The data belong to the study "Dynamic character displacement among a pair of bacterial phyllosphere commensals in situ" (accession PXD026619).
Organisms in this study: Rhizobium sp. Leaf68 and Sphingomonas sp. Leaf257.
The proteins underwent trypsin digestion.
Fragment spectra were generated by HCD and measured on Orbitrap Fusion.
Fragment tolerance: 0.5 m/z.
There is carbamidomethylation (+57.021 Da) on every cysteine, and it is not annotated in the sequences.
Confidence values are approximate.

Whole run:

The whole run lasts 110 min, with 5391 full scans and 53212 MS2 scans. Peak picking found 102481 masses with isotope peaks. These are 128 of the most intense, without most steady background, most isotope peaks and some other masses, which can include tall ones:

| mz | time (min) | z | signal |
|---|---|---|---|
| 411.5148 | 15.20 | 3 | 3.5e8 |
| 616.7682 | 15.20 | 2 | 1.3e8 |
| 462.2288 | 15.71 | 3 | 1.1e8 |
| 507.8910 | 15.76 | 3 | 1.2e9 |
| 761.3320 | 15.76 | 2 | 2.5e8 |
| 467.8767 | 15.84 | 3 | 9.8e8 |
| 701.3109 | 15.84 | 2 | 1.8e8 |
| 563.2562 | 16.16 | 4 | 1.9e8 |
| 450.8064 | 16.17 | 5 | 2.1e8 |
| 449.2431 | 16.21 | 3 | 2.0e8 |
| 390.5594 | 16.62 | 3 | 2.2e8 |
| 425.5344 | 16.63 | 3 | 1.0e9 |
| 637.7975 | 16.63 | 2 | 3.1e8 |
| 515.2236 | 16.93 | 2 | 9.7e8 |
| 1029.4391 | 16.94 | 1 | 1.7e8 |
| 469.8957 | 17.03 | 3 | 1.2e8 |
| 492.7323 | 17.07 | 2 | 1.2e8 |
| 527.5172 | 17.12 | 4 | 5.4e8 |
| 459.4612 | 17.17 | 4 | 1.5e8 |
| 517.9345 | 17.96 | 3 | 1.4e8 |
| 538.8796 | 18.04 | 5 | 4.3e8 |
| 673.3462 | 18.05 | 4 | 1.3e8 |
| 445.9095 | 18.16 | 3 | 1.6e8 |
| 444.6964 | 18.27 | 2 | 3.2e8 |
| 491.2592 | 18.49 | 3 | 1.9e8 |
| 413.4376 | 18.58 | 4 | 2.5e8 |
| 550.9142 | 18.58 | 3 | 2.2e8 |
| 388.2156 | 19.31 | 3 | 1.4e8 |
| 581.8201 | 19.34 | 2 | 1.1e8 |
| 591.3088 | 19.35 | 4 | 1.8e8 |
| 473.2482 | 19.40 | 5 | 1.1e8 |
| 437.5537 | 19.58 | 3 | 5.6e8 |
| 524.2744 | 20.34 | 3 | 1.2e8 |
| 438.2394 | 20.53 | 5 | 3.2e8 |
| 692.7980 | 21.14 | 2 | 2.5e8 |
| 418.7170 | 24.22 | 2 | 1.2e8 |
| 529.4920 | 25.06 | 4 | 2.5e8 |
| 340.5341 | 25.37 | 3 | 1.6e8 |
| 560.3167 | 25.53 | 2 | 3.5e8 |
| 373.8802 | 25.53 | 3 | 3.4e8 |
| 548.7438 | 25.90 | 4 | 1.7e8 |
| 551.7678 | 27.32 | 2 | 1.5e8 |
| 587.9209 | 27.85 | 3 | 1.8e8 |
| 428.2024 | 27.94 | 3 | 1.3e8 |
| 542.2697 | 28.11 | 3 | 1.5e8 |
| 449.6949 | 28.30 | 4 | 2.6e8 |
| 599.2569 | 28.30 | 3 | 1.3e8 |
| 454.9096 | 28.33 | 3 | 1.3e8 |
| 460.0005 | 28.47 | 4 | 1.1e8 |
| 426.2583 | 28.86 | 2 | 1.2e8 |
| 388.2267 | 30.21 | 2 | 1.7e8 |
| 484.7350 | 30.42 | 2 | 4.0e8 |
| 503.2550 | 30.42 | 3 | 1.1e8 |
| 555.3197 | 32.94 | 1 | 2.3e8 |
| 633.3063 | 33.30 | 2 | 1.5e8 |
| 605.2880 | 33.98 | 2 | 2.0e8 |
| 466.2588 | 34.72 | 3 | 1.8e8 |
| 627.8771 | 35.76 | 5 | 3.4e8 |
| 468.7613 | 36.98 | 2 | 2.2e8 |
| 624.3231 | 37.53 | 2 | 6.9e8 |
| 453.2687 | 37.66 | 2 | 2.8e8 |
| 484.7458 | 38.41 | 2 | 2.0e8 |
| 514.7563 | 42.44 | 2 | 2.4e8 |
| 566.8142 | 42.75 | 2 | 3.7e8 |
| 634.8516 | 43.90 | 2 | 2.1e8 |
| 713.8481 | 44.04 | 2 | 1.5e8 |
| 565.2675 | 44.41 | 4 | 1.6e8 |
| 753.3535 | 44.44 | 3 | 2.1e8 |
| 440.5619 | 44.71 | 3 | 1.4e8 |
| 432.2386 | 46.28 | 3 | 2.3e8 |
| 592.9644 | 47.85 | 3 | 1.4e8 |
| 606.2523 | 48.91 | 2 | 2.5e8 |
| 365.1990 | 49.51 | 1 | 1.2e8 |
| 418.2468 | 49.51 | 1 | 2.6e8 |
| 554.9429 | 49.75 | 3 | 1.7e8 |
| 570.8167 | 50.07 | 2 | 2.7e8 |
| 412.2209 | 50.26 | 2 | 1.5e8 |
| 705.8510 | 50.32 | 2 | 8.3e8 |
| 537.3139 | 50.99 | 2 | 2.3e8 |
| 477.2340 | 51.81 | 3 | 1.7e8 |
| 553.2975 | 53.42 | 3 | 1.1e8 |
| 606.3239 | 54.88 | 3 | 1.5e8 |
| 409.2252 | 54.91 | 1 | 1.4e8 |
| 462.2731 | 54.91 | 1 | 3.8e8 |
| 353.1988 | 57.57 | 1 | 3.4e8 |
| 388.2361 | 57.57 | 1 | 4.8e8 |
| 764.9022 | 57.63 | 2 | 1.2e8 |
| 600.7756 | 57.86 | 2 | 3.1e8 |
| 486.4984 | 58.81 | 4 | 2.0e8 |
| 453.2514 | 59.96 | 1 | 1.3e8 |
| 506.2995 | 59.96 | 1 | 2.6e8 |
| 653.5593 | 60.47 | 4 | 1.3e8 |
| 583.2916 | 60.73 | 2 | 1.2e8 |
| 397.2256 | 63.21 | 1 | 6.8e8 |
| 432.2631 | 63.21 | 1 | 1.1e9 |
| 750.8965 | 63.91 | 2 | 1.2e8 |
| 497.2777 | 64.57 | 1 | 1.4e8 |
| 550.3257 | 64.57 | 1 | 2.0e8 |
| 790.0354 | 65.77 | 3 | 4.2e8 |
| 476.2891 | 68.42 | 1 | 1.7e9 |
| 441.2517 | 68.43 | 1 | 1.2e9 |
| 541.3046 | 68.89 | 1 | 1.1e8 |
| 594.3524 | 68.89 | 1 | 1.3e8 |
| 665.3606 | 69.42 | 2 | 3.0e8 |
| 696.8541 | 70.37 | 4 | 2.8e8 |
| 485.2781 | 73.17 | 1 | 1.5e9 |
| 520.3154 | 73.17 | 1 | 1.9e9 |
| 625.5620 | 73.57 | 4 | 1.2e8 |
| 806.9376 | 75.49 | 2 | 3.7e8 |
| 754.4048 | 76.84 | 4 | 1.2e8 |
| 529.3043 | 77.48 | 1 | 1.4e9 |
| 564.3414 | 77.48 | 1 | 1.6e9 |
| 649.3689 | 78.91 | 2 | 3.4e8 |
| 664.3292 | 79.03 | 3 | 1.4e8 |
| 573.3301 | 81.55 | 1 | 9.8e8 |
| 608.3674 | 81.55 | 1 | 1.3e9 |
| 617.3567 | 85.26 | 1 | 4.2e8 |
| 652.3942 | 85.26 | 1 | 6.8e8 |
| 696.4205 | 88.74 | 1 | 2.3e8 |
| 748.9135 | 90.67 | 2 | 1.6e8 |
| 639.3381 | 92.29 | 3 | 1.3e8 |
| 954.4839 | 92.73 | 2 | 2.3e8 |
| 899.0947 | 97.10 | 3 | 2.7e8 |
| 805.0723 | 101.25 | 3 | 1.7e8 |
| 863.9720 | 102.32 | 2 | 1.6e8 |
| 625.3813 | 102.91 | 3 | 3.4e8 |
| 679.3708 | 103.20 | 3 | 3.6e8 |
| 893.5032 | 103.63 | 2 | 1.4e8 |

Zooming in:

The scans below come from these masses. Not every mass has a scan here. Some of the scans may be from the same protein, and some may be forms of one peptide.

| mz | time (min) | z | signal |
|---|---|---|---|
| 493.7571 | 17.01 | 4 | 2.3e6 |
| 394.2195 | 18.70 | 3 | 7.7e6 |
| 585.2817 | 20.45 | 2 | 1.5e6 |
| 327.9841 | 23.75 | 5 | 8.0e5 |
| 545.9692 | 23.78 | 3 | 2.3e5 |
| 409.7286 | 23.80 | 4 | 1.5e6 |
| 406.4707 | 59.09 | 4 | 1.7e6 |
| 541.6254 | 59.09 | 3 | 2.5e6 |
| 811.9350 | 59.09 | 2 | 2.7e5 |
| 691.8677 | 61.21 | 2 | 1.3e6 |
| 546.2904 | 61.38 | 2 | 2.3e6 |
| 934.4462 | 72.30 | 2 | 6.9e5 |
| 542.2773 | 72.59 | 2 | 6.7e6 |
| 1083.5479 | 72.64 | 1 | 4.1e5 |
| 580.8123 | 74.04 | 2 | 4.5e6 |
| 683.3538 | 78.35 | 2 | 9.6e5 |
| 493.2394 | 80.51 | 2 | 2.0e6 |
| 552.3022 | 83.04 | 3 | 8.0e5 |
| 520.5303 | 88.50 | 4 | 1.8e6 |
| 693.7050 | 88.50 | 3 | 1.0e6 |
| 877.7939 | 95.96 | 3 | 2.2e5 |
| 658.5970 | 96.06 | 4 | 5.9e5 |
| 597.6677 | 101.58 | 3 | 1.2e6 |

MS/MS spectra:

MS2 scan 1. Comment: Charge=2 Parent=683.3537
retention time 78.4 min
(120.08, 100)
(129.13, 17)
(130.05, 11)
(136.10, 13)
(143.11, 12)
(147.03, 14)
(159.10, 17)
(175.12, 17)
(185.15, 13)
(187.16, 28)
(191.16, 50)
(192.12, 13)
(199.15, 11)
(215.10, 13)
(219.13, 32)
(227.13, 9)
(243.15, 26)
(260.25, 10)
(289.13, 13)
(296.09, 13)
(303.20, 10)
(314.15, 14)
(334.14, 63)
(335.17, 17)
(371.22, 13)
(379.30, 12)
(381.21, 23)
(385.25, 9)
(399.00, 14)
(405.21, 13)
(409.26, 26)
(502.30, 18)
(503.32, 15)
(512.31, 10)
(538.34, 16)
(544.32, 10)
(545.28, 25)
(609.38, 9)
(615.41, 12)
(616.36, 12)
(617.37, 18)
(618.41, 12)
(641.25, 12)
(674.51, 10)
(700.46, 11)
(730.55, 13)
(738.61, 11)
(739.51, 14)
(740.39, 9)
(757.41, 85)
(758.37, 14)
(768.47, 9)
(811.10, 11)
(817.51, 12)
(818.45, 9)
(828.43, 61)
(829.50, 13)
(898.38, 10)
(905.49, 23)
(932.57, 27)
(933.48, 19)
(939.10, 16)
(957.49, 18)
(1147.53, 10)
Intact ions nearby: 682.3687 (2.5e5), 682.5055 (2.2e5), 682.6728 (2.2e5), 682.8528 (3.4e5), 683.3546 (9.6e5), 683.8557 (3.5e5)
Identified fragments: 175.12 (y1 +R) | 303.20 (y2 +Q) | 545.28 (y4 +LE) | 757.41 (y6 +PD) | 379.30 (y6²⁺) | 828.43 (y7 +A) | 957.49 (y8 +E) | 296.09 (b3 +(-17.03)-QAL) | 409.26 (b4 +L) | 538.34 (b5 +E) | 609.38 (b6 +A) | 381.21 (a4) | 674.51 (parent-H2O²⁺) | 758.37 (y6 13C) | 829.50 (y7 13C)
Likeliest peptide: (-17.03)-QALLEAPDLEQR
Conf.: 0.95
From: ATP-dependent protease (HKX05_11310, A0A147IW17, Sphingomonas sanguinis)

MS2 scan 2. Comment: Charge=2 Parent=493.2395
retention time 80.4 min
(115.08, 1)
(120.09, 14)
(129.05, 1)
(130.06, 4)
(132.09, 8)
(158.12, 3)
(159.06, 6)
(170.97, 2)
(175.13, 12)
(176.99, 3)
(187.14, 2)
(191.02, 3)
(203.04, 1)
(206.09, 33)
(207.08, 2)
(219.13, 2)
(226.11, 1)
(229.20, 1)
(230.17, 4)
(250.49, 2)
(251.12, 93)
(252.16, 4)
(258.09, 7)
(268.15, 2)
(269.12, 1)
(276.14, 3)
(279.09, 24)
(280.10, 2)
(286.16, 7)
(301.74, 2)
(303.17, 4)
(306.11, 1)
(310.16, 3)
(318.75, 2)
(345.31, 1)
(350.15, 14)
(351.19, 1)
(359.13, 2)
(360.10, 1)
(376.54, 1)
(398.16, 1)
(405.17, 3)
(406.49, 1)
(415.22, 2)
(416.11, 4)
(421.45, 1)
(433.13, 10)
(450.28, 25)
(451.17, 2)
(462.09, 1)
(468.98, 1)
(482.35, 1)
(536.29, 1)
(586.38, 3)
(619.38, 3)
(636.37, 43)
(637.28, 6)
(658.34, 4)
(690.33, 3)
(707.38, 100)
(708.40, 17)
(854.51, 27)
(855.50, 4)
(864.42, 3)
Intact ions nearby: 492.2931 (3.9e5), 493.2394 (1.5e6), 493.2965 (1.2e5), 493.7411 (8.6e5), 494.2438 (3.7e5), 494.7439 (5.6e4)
Identified fragments: 175.13 (y1 +R) | 303.17 (y2 +Q) | 450.28 (y3 +F) | 636.37 (y4 +W) | 707.38 (y5 +A) | 854.51 (y6 +F) | 279.09 (b2 +MF) | 350.15 (b3 +A) | 536.29 (b4 +W) | 158.12 (y1-NH3) | 286.16 (y2-NH3) | 619.38 (y4-NH3) | 690.33 (y5-NH3) | 251.12 (a2) | 120.09 (F immonium) | 159.06 (W immonium) | 351.19 (b3 13C) | 451.17 (y3 13C) | 637.28 (y4 13C) | 708.40 (y5 13C) | 855.50 (y6 13C)
Likeliest peptide: MFAWFQR
Conf.: 0.99
From: Nuclease PIN (NS319_04880, A0A147I2X8, Sphingomonas sanguinis)

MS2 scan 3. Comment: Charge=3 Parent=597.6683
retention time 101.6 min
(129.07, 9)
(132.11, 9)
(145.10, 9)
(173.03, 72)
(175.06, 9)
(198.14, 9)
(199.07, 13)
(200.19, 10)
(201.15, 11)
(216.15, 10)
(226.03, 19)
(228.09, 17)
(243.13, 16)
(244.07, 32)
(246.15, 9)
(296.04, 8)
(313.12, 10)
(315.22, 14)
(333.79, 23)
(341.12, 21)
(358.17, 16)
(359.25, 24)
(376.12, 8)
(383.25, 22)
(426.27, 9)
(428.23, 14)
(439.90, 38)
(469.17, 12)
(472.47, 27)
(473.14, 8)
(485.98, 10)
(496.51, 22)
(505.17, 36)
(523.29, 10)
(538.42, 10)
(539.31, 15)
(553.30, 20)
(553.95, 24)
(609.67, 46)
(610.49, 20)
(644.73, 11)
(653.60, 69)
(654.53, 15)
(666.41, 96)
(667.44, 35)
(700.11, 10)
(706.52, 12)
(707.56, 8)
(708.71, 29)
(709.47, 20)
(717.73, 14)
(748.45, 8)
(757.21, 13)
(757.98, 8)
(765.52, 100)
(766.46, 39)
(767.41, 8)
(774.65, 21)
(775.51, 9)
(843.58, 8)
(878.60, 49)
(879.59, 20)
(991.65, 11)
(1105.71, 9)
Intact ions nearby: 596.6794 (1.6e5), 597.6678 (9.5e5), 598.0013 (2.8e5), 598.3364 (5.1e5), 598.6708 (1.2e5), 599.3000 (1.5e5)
Identified fragments: 175.06 (y1 +R) | 246.15 (y2 +A) | 359.25 (y3 +L) | 472.47 (y4 +L) | 666.41 (y6 +GH) | 333.79 (y6²⁺) | 765.52 (y7 +V) | 383.25 (y7²⁺) | 878.60 (y8 +L) | 439.90 (y8²⁺) | 991.65 (y9 +L) | 496.51 (y9²⁺) | 1105.71 (y10 +N) | 609.67 (y11²⁺ +L) | 653.60 (y12²⁺ +S) | 717.73 (y13²⁺ +Q) | 774.65 (y14²⁺ +N) | 173.03 (b2 +DG) | 244.07 (b3 +A) | 358.17 (b4 +N) | 748.45 (y7-NH3) | 341.12 (b4-NH3) | 469.17 (b5-NH3) | 145.10 (a2) | 216.15 (a3) | 667.44 (y6 13C) | 766.46 (y7 13C) | 879.59 (y8 13C)
Likeliest peptide: DGANQSLNLLVGHLLAR
Conf.: 0.99
From: Glycosyltransferase family 1 protein (N4G62_00975, A0ABU5LL05, Sphingomonas sanguinis)

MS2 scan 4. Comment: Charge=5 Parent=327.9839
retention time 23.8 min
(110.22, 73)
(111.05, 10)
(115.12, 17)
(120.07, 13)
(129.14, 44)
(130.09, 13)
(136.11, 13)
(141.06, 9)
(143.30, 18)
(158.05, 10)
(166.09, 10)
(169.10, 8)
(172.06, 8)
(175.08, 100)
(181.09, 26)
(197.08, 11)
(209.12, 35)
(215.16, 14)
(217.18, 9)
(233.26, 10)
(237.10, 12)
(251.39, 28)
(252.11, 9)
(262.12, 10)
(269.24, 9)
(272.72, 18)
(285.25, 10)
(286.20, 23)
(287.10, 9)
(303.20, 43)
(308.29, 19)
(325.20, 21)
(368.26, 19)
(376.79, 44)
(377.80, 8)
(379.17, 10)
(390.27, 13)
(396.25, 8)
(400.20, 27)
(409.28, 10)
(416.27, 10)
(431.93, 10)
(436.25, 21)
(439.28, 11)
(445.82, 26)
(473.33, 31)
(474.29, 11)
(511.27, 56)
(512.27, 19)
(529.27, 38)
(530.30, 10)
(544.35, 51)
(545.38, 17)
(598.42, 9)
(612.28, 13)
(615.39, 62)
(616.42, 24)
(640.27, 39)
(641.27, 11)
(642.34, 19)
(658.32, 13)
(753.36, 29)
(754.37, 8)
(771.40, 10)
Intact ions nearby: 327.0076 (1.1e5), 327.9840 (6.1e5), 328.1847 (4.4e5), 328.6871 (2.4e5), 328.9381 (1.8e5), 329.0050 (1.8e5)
Identified fragments: 175.08 (y1 +R) | 303.20 (y2 +K) | 416.27 (y3 +L) | 473.33 (y4 +G) | 544.35 (y5 +A) | 615.39 (y6 +A) | 376.79 (y7²⁺ +H) | 642.34 (b6) | 771.40 (b7 +E) | 511.27 (b9²⁺ +IH) | 158.05 (y1-NH3) | 285.25 (y2-H2O) | 286.20 (y2-NH3) | 215.16 (a2) | 110.22 (H immonium) | 474.29 (y4 13C) | 545.38 (y5 13C) | 616.42 (y6 13C)
Likeliest peptide: LEGRADEIHAAGLKR
Conf.: 0.99
From: Nuclease PIN (NS319_04880, A0A147I2X8, Sphingomonas sanguinis)

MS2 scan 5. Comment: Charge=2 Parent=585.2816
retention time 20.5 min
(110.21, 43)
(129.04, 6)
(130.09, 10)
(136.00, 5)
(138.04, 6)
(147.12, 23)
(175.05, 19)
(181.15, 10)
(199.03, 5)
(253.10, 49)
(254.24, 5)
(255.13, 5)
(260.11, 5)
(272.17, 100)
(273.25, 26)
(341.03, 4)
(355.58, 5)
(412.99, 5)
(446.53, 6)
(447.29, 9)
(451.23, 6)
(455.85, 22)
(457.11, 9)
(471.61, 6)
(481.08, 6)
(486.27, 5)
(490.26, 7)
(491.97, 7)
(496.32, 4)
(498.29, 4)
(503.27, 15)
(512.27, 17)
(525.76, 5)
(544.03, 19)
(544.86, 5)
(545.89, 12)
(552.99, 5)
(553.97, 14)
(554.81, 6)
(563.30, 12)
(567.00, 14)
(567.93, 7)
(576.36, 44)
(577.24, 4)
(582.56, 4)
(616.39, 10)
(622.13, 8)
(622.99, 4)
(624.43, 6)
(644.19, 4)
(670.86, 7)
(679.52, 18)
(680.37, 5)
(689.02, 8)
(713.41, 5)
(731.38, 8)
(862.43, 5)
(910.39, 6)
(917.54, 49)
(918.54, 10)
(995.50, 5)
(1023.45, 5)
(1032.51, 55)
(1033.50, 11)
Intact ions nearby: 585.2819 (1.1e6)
Identified fragments: 147.12 (y1 +Q) | 260.11 (y2 +L) | 616.39 (y5 +RVT) | 731.38 (y6 +D) | 917.54 (y8 +GE) | 1032.51 (y9 +D) | 253.10 (b2 +HD) | 910.39 (b8) | 455.85 (b8²⁺) | 1023.45 (b9 +L) | 512.27 (b9²⁺) | 129.04 (y1-H2O) | 130.09 (y1-NH3) | 713.41 (y6-H2O) | 995.50 (a9) | 576.36 (parent-H2O²⁺) | 918.54 (y8 13C) | 1033.50 (y9 13C)
Likeliest peptide: HDGEDRVTLQ
Conf.: 0.99
From: ATP-dependent protease (HKX05_11310, A0A147IW17, Sphingomonas sanguinis)

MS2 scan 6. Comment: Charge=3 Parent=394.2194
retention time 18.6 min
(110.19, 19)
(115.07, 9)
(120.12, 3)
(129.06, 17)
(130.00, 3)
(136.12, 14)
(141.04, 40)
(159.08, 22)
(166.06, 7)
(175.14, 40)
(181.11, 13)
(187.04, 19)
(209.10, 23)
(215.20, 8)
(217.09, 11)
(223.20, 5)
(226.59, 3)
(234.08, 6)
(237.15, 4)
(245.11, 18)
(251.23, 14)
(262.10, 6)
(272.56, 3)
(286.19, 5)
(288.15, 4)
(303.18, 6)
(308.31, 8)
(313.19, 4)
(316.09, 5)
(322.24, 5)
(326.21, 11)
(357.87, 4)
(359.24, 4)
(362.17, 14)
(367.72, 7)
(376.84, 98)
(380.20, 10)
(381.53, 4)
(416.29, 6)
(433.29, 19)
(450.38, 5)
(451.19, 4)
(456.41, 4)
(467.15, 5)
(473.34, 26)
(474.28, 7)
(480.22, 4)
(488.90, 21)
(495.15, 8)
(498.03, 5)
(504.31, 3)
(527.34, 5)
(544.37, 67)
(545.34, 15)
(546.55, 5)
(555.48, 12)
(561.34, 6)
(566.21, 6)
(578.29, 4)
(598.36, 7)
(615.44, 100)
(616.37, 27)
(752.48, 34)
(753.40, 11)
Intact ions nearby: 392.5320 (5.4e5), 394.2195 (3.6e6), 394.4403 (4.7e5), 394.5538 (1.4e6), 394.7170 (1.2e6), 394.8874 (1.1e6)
Compared with scan 4, this peptide measures about 455.25 Da lighter. The peaks in common include that scan's y1, y2, y3, y4, y5, y6 and y7²⁺. Shifted by that mass: that scan's b6 to 187.04 (b2 here), b7 to 316.09 (b3 here).
Identified fragments: 175.14 (y1 +R) | 303.18 (y2 +K) | 416.29 (y3 +L) | 473.34 (y4 +G) | 544.37 (y5 +A) | 615.44 (y6 +A) | 308.31 (y6²⁺) | 752.48 (y7 +H) | 376.84 (y7²⁺) | 433.29 (y8²⁺ +I) | 555.48 (y10²⁺ +DE) | 187.04 (b2 +AD) | 316.09 (b3 +E) | 566.21 (b5 +IH) | 286.19 (y2-NH3) | 488.90 (y9-H2O²⁺) | 159.08 (a2) | 288.15 (a3) | 110.19 (H immonium) | 474.28 (y4 13C) | 545.34 (y5 13C) | 616.37 (y6 13C) | 753.40 (y7 13C)
Likeliest peptide: ADEIHAAGLKR
Conf.: 0.99
From: Nuclease PIN (NS319_04880, A0A147I2X8, Sphingomonas sanguinis)

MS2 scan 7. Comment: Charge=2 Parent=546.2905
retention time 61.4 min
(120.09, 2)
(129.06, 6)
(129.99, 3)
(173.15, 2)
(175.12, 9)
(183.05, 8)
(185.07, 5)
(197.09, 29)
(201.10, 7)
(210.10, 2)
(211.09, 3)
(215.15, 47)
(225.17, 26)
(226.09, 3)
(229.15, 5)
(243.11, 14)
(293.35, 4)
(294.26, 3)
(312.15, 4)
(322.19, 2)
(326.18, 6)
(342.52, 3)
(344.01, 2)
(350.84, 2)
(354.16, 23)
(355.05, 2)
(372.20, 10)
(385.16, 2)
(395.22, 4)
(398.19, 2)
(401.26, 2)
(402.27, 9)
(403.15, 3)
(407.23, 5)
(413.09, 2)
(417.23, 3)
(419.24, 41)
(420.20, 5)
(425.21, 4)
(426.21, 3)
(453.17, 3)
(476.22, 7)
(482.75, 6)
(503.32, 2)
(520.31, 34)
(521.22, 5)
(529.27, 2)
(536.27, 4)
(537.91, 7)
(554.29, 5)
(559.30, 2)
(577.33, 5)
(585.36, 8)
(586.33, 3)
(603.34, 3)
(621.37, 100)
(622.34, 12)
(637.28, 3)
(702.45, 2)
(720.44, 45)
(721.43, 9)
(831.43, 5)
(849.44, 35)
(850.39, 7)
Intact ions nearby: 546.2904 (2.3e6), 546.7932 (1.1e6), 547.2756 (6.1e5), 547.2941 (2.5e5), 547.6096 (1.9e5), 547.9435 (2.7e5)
Identified fragments: 175.12 (y1 +R) | 322.19 (y2 +F) | 419.24 (y3 +P) | 520.31 (y4 +T) | 621.37 (y5 +T) | 720.44 (y6 +V) | 849.44 (y7 +E) | 425.21 (y7²⁺) | 243.11 (b2 +EL) | 372.20 (b3 +E) | 401.26 (y3-H2O) | 402.27 (y3-NH3) | 503.32 (y4-NH3) | 603.34 (y5-H2O) | 702.45 (y6-H2O) | 831.43 (y7-H2O) | 225.17 (b2-H2O) | 354.16 (b3-H2O) | 453.17 (b4-H2O) | 554.29 (b5-H2O) | 215.15 (a2) | 120.09 (F immonium) | 355.05 (b3-H2O 13C) | 403.15 (y3-NH3 13C) | 420.20 (y3 13C) | 521.22 (y4 13C) | 622.34 (y5 13C) | 721.43 (y6 13C) | 850.39 (y7 13C)
Likeliest peptide: ELEVTTPFR
Conf.: 0.99
From: ATP-dependent protease (HKX05_11310, A0A147IW17, Sphingomonas sanguinis)

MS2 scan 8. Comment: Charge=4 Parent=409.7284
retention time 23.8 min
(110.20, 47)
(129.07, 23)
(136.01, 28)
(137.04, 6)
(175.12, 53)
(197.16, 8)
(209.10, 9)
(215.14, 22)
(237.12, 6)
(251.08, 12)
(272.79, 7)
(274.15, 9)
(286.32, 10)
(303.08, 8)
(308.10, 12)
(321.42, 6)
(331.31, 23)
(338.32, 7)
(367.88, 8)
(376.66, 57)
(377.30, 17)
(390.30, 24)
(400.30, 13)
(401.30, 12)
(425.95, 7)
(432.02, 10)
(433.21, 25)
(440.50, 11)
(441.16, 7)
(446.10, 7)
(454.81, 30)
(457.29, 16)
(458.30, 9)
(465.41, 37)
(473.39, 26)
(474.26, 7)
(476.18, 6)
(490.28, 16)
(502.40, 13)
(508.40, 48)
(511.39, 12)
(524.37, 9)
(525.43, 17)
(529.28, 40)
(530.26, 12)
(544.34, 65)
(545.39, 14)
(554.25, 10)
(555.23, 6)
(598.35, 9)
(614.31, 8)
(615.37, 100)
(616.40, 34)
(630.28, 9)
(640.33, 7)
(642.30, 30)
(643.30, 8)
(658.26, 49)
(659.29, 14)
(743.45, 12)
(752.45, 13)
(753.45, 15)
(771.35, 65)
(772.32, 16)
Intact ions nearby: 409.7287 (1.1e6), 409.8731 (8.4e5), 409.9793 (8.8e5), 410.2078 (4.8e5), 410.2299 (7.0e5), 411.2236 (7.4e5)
Same neutral mass as scan 4, at another charge and at about the same time. Shared peaks include that scan's b7, b9²⁺, y1, y2, y4, y5, y6 and y7²⁺.
Identified fragments: 175.12 (y1 +R) | 303.08 (y2 +K) | 473.39 (y4 +GL) | 237.12 (y4²⁺) | 544.34 (y5 +A) | 272.79 (y5²⁺) | 615.37 (y6 +A) | 752.45 (y7 +H) | 376.66 (y7²⁺) | 433.21 (y8²⁺ +I) | 465.41 (y13³⁺) | 508.40 (y14³⁺ +E) | 642.30 (b6) | 771.35 (b7 +E) | 511.39 (b9²⁺ +IH) | 598.35 (y6-NH3) | 215.14 (a2) | 614.31 (a6) | 502.40 (b9-H2O²⁺ or y14-H2O³⁺) | 110.20 (H immonium) | 474.26 (y4 13C) | 545.39 (y5 13C) | 616.40 (y6 13C) | 643.30 (b6 13C) | 772.32 (b7 13C)
Likeliest peptide: LEGRADEIHAAGLKR
Conf.: 0.99
From: Nuclease PIN (NS319_04880, A0A147I2X8, Sphingomonas sanguinis)

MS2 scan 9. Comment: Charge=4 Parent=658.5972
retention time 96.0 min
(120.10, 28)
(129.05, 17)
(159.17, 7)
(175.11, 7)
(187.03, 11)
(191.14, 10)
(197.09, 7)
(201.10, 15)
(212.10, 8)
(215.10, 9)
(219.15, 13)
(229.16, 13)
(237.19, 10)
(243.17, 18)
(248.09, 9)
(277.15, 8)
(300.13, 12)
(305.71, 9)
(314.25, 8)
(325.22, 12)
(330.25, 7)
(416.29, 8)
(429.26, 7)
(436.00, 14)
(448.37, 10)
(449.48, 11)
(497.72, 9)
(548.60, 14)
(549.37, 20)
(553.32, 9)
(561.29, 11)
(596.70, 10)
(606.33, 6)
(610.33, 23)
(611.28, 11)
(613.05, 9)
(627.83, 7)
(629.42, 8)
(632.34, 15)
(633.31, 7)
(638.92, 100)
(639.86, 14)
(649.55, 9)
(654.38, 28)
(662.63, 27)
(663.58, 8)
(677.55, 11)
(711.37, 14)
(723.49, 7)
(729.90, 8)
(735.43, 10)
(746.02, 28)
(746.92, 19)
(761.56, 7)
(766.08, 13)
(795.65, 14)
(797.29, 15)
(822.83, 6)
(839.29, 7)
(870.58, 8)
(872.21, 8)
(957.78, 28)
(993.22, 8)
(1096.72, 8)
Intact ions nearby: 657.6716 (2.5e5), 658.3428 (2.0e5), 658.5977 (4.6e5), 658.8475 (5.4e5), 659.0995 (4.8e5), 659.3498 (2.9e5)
Identified fragments: 175.11 (y1 +R) | 416.29 (y4 +AAV) | 553.32 (y5 +H) | 277.15 (y5²⁺) | 610.33 (y6 +G) | 305.71 (y6²⁺) | 723.49 (y7 +L) | 870.58 (y8 +F) | 436.00 (y8²⁺) | 1096.72 (y10 +PE) | 627.83 (y12²⁺ +SA) | 677.55 (y13²⁺ +V) | 746.02 (y14²⁺ +H) | 497.72 (y14³⁺) | 795.65 (y15²⁺ +V) | 957.78 (y18²⁺ +PNI) | 638.92 (y18³⁺) | 993.22 (y19²⁺ +A) | 662.63 (y19³⁺) | 187.03 (b2 +AD) | 300.13 (b3 +L) | 429.26 (b4 +E) | 797.29 (b8-H2O) | 159.17 (a2) | 654.38 (parent-H2O⁴⁺) | 120.10 (F immonium) | 611.28 (y6 13C)
Likeliest peptide: ADLEAFAPNIVHVSAPEFLGHAAVR
Conf.: 0.99
From: Glycosyltransferase family 1 protein (N4G62_00975, A0ABU5LL05, Sphingomonas sanguinis)

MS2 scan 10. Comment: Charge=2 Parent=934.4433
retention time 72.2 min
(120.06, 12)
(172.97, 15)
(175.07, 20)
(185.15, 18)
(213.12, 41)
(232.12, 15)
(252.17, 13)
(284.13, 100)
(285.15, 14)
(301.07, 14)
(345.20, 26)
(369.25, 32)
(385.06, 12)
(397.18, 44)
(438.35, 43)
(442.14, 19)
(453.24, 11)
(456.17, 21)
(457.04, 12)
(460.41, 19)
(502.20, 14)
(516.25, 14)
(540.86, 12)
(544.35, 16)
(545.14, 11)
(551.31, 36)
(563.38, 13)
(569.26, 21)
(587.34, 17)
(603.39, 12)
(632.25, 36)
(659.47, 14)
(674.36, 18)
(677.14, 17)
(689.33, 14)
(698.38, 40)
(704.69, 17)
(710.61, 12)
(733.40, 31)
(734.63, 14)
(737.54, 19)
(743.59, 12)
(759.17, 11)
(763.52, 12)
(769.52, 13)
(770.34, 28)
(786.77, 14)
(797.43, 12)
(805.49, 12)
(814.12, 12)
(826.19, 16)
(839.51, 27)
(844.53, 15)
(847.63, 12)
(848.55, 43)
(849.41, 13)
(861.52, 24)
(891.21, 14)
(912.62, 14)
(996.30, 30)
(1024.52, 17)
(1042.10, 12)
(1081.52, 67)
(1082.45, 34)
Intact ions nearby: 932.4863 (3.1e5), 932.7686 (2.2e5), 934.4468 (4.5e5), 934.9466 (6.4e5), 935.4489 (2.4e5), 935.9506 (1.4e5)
Identified fragments: 175.07 (y1 +R) | 232.12 (y2 +G) | 345.20 (y3 +L) | 632.25 (y6 +GDD) | 733.40 (y7 +T) | 861.52 (y8 +Q) | 1024.52 (y9 +Y) | 1081.52 (y10 +G) | 848.55 (y16²⁺) | 172.97 (b2 +AT) | 385.06 (b4 +PD) | 456.17 (b5 +A) | 569.26 (b6 +I) | 844.53 (b9 +FAG) | 252.17 (b3-H2O) | 551.31 (b6-H2O) | 698.38 (b7-H2O) | 120.06 (F immonium) | 1082.45 (y10 13C)
Likeliest peptide: ATPDAIFAGYQTGDDLGR
Conf.: 0.99
From: Glycosyltransferase family 1 protein (N4G62_00975, A0ABU5LL05, Sphingomonas sanguinis)

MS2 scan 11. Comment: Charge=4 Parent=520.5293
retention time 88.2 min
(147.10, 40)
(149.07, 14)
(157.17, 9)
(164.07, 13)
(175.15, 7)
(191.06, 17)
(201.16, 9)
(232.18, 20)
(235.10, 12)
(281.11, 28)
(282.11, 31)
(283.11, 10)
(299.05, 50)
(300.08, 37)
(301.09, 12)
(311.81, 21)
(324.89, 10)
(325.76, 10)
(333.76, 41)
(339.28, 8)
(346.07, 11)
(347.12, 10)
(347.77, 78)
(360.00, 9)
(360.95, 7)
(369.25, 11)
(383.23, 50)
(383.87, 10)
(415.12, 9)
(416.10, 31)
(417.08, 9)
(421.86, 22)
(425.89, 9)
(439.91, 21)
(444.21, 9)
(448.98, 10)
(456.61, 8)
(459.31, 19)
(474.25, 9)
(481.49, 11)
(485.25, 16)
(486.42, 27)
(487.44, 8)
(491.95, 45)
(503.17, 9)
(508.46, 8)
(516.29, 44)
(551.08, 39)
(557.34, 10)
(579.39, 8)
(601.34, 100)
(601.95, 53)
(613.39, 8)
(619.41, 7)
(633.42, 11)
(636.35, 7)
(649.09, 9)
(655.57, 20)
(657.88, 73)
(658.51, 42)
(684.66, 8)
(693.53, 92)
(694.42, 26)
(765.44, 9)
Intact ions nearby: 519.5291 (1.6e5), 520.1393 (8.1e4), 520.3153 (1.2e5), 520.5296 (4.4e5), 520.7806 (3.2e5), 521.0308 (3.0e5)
Identified fragments: 175.15 (y1 +R) | 232.18 (y2 +G) | 474.25 (y4 +LE) | 421.86 (y7²⁺ +LVR) | 486.42 (y8²⁺ +E) | 551.08 (y9²⁺ +E) | 601.34 (y10²⁺ +T) | 657.88 (y11²⁺ +L) | 693.53 (y12²⁺ +A) | 444.21 (b4) | 557.34 (b5 +L) | 347.77 (b6²⁺ +H) | 765.44 (b7 +A) | 383.23 (b7²⁺) | 439.91 (b8²⁺ +L) | 619.41 (b11²⁺ +TEE) | 613.39 (y5-NH3) | 516.29 (parent-H2O⁴⁺)
Likeliest peptide: N(+0.98)GDRLHALTEELVRLEGR
Conf.: 0.90
From: Nuclease PIN (NS319_04880, A0A147I2X8, Sphingomonas sanguinis)

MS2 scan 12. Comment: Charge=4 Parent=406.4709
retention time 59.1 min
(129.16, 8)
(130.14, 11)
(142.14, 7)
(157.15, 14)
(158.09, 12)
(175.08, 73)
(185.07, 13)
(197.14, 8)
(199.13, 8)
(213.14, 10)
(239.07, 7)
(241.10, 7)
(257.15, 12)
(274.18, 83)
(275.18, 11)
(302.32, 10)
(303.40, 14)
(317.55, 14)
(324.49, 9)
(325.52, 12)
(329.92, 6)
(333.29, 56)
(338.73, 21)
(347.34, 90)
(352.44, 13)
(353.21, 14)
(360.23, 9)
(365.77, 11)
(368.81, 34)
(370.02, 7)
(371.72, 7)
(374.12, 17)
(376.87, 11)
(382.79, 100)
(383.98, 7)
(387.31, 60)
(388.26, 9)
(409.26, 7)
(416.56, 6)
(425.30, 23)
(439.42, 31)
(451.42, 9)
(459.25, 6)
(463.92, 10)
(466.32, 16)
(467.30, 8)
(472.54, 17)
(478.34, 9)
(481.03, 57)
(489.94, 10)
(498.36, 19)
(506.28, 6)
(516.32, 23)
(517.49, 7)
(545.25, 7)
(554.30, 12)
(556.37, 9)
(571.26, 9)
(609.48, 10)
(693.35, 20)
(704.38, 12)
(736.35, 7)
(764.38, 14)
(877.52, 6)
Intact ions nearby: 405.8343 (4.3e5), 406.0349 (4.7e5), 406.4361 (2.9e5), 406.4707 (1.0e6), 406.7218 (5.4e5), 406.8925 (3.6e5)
Relative to scan 11, the neutral mass is about 456.23 Da lighter. Recurring here: scan 11's b6²⁺, b7²⁺, b8²⁺ and y1.
Identified fragments: 175.08 (y1 +R) | 274.18 (y2 +V) | 387.31 (y3 +L) | 516.32 (y4 +E) | 556.37 (b5) | 693.35 (b6 +H) | 347.34 (b6²⁺) | 764.38 (b7 +A) | 382.79 (b7²⁺) | 877.52 (b8 +L) | 439.42 (b8²⁺) | 489.94 (b9²⁺ +T) | 554.30 (b10²⁺ +E) | 157.15 (y1-H2O) | 257.15 (y2-NH3) | 481.03 (b9-H2O²⁺) | 545.25 (b10-H2O²⁺) | 388.26 (y3 13C) | 517.49 (y4 13C)
Likeliest peptide: NGDRLHALTEELVR
Conf.: 0.98
From: Nuclease PIN (NS319_04880, A0A147I2X8, Sphingomonas sanguinis)

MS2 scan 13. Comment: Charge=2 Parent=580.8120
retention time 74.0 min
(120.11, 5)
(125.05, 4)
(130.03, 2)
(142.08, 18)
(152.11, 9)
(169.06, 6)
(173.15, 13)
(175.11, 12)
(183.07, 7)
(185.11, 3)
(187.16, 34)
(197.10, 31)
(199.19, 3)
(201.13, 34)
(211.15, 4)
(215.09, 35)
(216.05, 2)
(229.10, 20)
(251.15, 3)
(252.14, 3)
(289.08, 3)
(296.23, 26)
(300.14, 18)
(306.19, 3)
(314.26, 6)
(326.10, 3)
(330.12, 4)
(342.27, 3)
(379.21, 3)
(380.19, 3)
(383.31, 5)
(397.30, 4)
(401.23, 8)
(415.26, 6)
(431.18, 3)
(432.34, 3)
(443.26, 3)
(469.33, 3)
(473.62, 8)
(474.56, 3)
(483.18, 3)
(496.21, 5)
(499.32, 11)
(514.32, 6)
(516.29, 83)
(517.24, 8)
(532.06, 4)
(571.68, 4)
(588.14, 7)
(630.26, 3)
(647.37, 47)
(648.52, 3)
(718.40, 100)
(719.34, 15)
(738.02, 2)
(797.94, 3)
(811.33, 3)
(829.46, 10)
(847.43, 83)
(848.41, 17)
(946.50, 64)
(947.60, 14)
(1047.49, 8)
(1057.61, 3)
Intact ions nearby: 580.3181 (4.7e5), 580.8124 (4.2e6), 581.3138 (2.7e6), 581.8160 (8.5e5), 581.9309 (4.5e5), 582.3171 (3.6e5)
Identified fragments: 175.11 (y1 +R) | 306.19 (y2 +M) | 516.29 (y4 +PL) | 647.37 (y5 +M) | 718.40 (y6 +A) | 847.43 (y7 +E) | 946.50 (y8 +V) | 1047.49 (y9 +T) | 215.09 (b2 +LT) | 314.26 (b3 +V) | 443.26 (b4 +E) | 514.32 (b5 +A) | 289.08 (y2-NH3) | 401.23 (y3-H2O) | 499.32 (y4-NH3) | 630.26 (y5-NH3) | 829.46 (y7-H2O) | 197.10 (b2-H2O) | 296.23 (b3-H2O) | 496.21 (b5-H2O) | 187.16 (a2) | 415.26 (a4) | 517.24 (y4 13C) | 648.52 (y5 13C) | 719.34 (y6 13C) | 848.41 (y7 13C) | 947.60 (y8 13C)
Likeliest peptide: LTVEAMPLMR
Conf.: 0.99
From: Nuclease PIN (NS319_04880, A0A147I2X8, Sphingomonas sanguinis)

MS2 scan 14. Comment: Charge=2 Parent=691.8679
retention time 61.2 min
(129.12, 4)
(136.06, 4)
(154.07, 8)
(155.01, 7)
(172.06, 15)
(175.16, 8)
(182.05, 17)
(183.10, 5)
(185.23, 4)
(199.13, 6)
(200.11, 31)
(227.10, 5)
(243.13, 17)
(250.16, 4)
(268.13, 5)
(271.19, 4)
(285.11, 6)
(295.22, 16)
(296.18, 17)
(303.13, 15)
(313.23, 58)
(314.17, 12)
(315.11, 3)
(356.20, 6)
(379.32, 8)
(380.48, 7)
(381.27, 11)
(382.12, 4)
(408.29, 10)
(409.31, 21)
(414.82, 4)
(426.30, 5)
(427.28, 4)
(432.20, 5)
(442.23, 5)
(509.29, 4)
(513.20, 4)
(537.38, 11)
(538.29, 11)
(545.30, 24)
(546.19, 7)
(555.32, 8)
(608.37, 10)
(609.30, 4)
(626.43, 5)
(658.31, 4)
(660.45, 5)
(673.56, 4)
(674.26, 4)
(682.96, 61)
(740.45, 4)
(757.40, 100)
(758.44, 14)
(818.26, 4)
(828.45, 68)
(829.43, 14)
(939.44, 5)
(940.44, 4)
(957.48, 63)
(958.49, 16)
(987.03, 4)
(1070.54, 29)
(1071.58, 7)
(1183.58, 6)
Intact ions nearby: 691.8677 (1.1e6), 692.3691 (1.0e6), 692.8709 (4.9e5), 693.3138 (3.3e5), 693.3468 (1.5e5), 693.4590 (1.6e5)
Relative to scan 1, this peptide measures about 17.03 Da heavier. The peaks in common include scan 1's y1, y2, y4, y6, y6²⁺, y7 and y8. Moved by the same mass: scan 1's b3 to 313.23, b4 to 426.30, b5 to 555.32, b6 to 626.43.
Identified fragments: 175.16 (y1 +R) | 303.13 (y2 +Q) | 432.20 (y3 +E) | 545.30 (y4 +L) | 660.45 (y5 +D) | 757.40 (y6 +P) | 379.32 (y6²⁺) | 828.45 (y7 +A) | 414.82 (y7²⁺) | 957.48 (y8 +E) | 1070.54 (y9 +L) | 1183.58 (y10 +L) | 200.11 (b2 +QA) | 313.23 (b3 +L) | 426.30 (b4 +L) | 555.32 (b5 +E) | 626.43 (b6 +A) | 740.45 (y6-NH3) | 939.44 (y8-H2O) | 182.05 (b2-H2O) | 295.22 (b3-H2O) | 296.18 (b3-NH3) | 408.29 (b4-H2O) | 409.31 (b4-NH3) | 537.38 (b5-H2O) | 538.29 (b5-NH3) | 608.37 (b6-H2O) | 172.06 (a2) | 682.96 (parent-H2O²⁺) | 546.19 (y4 13C) | 758.44 (y6 13C) | 829.43 (y7 13C) | 958.49 (y8 13C) | 1071.58 (y9 13C)
Likeliest peptide: QALLEAPDLEQR
Conf.: 0.99
From: ATP-dependent protease (HKX05_11310, A0A147IW17, Sphingomonas sanguinis)

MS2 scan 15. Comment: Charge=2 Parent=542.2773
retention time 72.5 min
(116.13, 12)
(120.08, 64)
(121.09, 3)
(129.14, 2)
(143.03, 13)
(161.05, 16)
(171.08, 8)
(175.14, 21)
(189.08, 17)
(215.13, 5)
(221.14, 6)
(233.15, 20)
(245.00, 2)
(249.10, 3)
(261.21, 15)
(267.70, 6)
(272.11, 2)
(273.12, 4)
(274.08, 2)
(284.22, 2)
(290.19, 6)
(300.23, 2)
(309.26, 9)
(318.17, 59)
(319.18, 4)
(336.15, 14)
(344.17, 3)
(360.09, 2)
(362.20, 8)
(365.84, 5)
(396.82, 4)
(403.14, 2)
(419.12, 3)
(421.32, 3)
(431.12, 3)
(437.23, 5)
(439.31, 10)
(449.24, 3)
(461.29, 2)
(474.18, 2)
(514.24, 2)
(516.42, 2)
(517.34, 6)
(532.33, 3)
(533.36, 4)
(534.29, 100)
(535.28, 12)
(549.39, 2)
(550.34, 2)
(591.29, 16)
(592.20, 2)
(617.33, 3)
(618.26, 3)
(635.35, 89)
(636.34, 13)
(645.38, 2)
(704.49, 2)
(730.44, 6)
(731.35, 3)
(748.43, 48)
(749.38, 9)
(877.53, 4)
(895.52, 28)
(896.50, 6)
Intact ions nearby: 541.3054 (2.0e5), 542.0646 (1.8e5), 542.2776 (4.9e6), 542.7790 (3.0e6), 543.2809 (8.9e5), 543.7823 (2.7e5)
Identified fragments: 175.14 (y1 +R) | 290.19 (y2 +D) | 437.23 (y3 +F) | 534.29 (y4 +P) | 267.70 (y4²⁺) | 635.35 (y5 +T) | 748.43 (y6 +L) | 895.52 (y7 +F) | 189.08 (b2 +ST) | 336.15 (b3 +F) | 449.24 (b4 +L) | 550.34 (b5 +T) | 272.11 (y2-H2O) | 273.12 (y2-NH3) | 517.34 (y4-NH3) | 617.33 (y5-H2O) | 309.26 (y5-H2O²⁺) | 730.44 (y6-H2O) | 877.53 (y7-H2O) | 439.31 (y7-H2O²⁺) | 171.08 (b2-H2O) | 532.33 (b5-H2O) | 161.05 (a2) | 421.32 (a4) | 318.17 (b3-H2O or y5²⁺) | 120.08 (F immonium) | 535.28 (y4 13C) | 636.34 (y5 13C) | 749.38 (y6 13C) | 896.50 (y7 13C)
Likeliest peptide: STFLTPFDR
Conf.: 0.99
From: Nuclease PIN (NS319_04880, A0A147I2X8, Sphingomonas sanguinis)

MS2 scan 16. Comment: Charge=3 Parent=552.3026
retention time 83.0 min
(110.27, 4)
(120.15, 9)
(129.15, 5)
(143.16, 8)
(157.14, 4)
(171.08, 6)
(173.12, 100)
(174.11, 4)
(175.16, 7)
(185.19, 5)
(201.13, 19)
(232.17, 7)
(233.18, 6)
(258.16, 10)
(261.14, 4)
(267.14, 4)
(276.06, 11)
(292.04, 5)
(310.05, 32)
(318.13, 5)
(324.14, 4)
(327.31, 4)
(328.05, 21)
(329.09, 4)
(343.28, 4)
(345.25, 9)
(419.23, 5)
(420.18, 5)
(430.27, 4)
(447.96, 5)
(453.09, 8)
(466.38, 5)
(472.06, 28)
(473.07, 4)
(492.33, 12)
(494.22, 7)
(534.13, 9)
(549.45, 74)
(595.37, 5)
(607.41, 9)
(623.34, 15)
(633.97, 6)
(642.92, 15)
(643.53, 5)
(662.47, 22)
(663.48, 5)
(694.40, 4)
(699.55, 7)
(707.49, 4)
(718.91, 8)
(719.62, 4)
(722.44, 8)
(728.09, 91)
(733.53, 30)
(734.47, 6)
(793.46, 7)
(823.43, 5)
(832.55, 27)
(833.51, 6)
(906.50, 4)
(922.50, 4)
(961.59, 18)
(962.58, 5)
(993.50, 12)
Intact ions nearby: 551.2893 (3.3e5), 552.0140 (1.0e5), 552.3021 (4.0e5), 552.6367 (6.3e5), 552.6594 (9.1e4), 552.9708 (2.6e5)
Identified fragments: 175.16 (y1 +R) | 232.17 (y2 +G) | 345.25 (y3 +L) | 492.33 (y4 +F) | 549.45 (y5 +G) | 662.47 (y6 +I) | 733.53 (y7 +A) | 832.55 (y8 +V) | 961.59 (y9 +E) | 607.41 (y11²⁺ +DH) | 642.92 (y12²⁺ +A) | 699.55 (y13²⁺ +I) | 728.09 (y14²⁺ +G) | 201.13 (b2 +SL) | 258.16 (b3 +G) | 694.40 (b7) | 823.43 (b8 +E) | 922.50 (b9 +V) | 993.50 (b10 +A) | 157.14 (y1-H2O) | 327.31 (y3-H2O) | 718.91 (y14-H2O²⁺) | 173.12 (a2) | 343.28 (a4) | 120.15 (F immonium) | 663.48 (y6 13C) | 734.47 (y7 13C) | 833.51 (y8 13C) | 962.58 (y9 13C)
Likeliest peptide: SLGIADHEVAIGFLGR
Conf.: 0.99
From: Glycosyltransferase family 1 protein (N4G62_00975, A0ABU5LL05, Sphingomonas sanguinis)

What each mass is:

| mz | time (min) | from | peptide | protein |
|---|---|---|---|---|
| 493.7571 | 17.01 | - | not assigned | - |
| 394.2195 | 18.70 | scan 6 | ADEIHAAGLKR | Nuclease PIN (A0A147I2X8) |
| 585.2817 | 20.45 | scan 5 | HDGEDRVTLQ | ATP-dependent protease (A0A147IW17) |
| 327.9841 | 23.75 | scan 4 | LEGRADEIHAAGLKR | Nuclease PIN (A0A147I2X8) |
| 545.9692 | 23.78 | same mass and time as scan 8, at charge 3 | LEGRADEIHAAGLKR | Nuclease PIN (A0A147I2X8) |
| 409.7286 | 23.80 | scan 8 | LEGRADEIHAAGLKR | Nuclease PIN (A0A147I2X8) |
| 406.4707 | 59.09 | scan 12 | NGDRLHALTEELVR | Nuclease PIN (A0A147I2X8) |
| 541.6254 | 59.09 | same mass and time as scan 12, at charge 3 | NGDRLHALTEELVR | Nuclease PIN (A0A147I2X8) |
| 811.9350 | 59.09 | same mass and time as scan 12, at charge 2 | NGDRLHALTEELVR | Nuclease PIN (A0A147I2X8) |
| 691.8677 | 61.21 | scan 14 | QALLEAPDLEQR | ATP-dependent protease (A0A147IW17) |
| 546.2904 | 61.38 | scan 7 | ELEVTTPFR | ATP-dependent protease (A0A147IW17) |
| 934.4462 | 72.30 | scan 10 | ATPDAIFAGYQTGDDLGR | Glycosyltransferase family 1 protein (A0ABU5LL05) |
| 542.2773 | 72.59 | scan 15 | STFLTPFDR | Nuclease PIN (A0A147I2X8) |
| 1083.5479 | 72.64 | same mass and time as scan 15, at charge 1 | STFLTPFDR | Nuclease PIN (A0A147I2X8) |
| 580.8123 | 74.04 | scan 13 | LTVEAMPLMR | Nuclease PIN (A0A147I2X8) |
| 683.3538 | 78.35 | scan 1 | (-17.03)-QALLEAPDLEQR | ATP-dependent protease (A0A147IW17) |
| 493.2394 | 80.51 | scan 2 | MFAWFQR | Nuclease PIN (A0A147I2X8) |
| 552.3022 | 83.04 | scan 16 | SLGIADHEVAIGFLGR | Glycosyltransferase family 1 protein (A0ABU5LL05) |
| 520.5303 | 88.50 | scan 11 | N(+0.98)GDRLHALTEELVRLEGR | Nuclease PIN (A0A147I2X8) |
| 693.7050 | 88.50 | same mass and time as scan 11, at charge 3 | N(+0.98)GDRLHALTEELVRLEGR | Nuclease PIN (A0A147I2X8) |
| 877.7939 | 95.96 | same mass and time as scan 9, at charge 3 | ADLEAFAPNIVHVSAPEFLGHAAVR | Glycosyltransferase family 1 protein (A0ABU5LL05) |
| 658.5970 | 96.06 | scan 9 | ADLEAFAPNIVHVSAPEFLGHAAVR | Glycosyltransferase family 1 protein (A0ABU5LL05) |
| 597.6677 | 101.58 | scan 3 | DGANQSLNLLVGHLLAR | Glycosyltransferase family 1 protein (A0ABU5LL05) |

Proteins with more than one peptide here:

- Scans 1, 5, 7 and 14: 3 peptides of ATP-dependent protease (HKX05_11310, A0A147IW17, Sphingomonas sanguinis). These scans cover residues 92-100, 167-178 and 192-201 of its 201 residues.
- Scans 2, 4, 6, 8, 11, 12, 13 and 15: 7 peptides of Nuclease PIN (NS319_04880, A0A147I2X8, Sphingomonas sanguinis). These scans cover residues 1-7, 70-78, 127-136 and 141-169 of its 214 residues.
- Scans 3, 9, 10 and 16: 4 peptides of Glycosyltransferase family 1 protein (N4G62_00975, A0ABU5LL05, Sphingomonas sanguinis). These scans cover residues 20-36, 84-108, 199-214 and 255-272 of its 378 residues.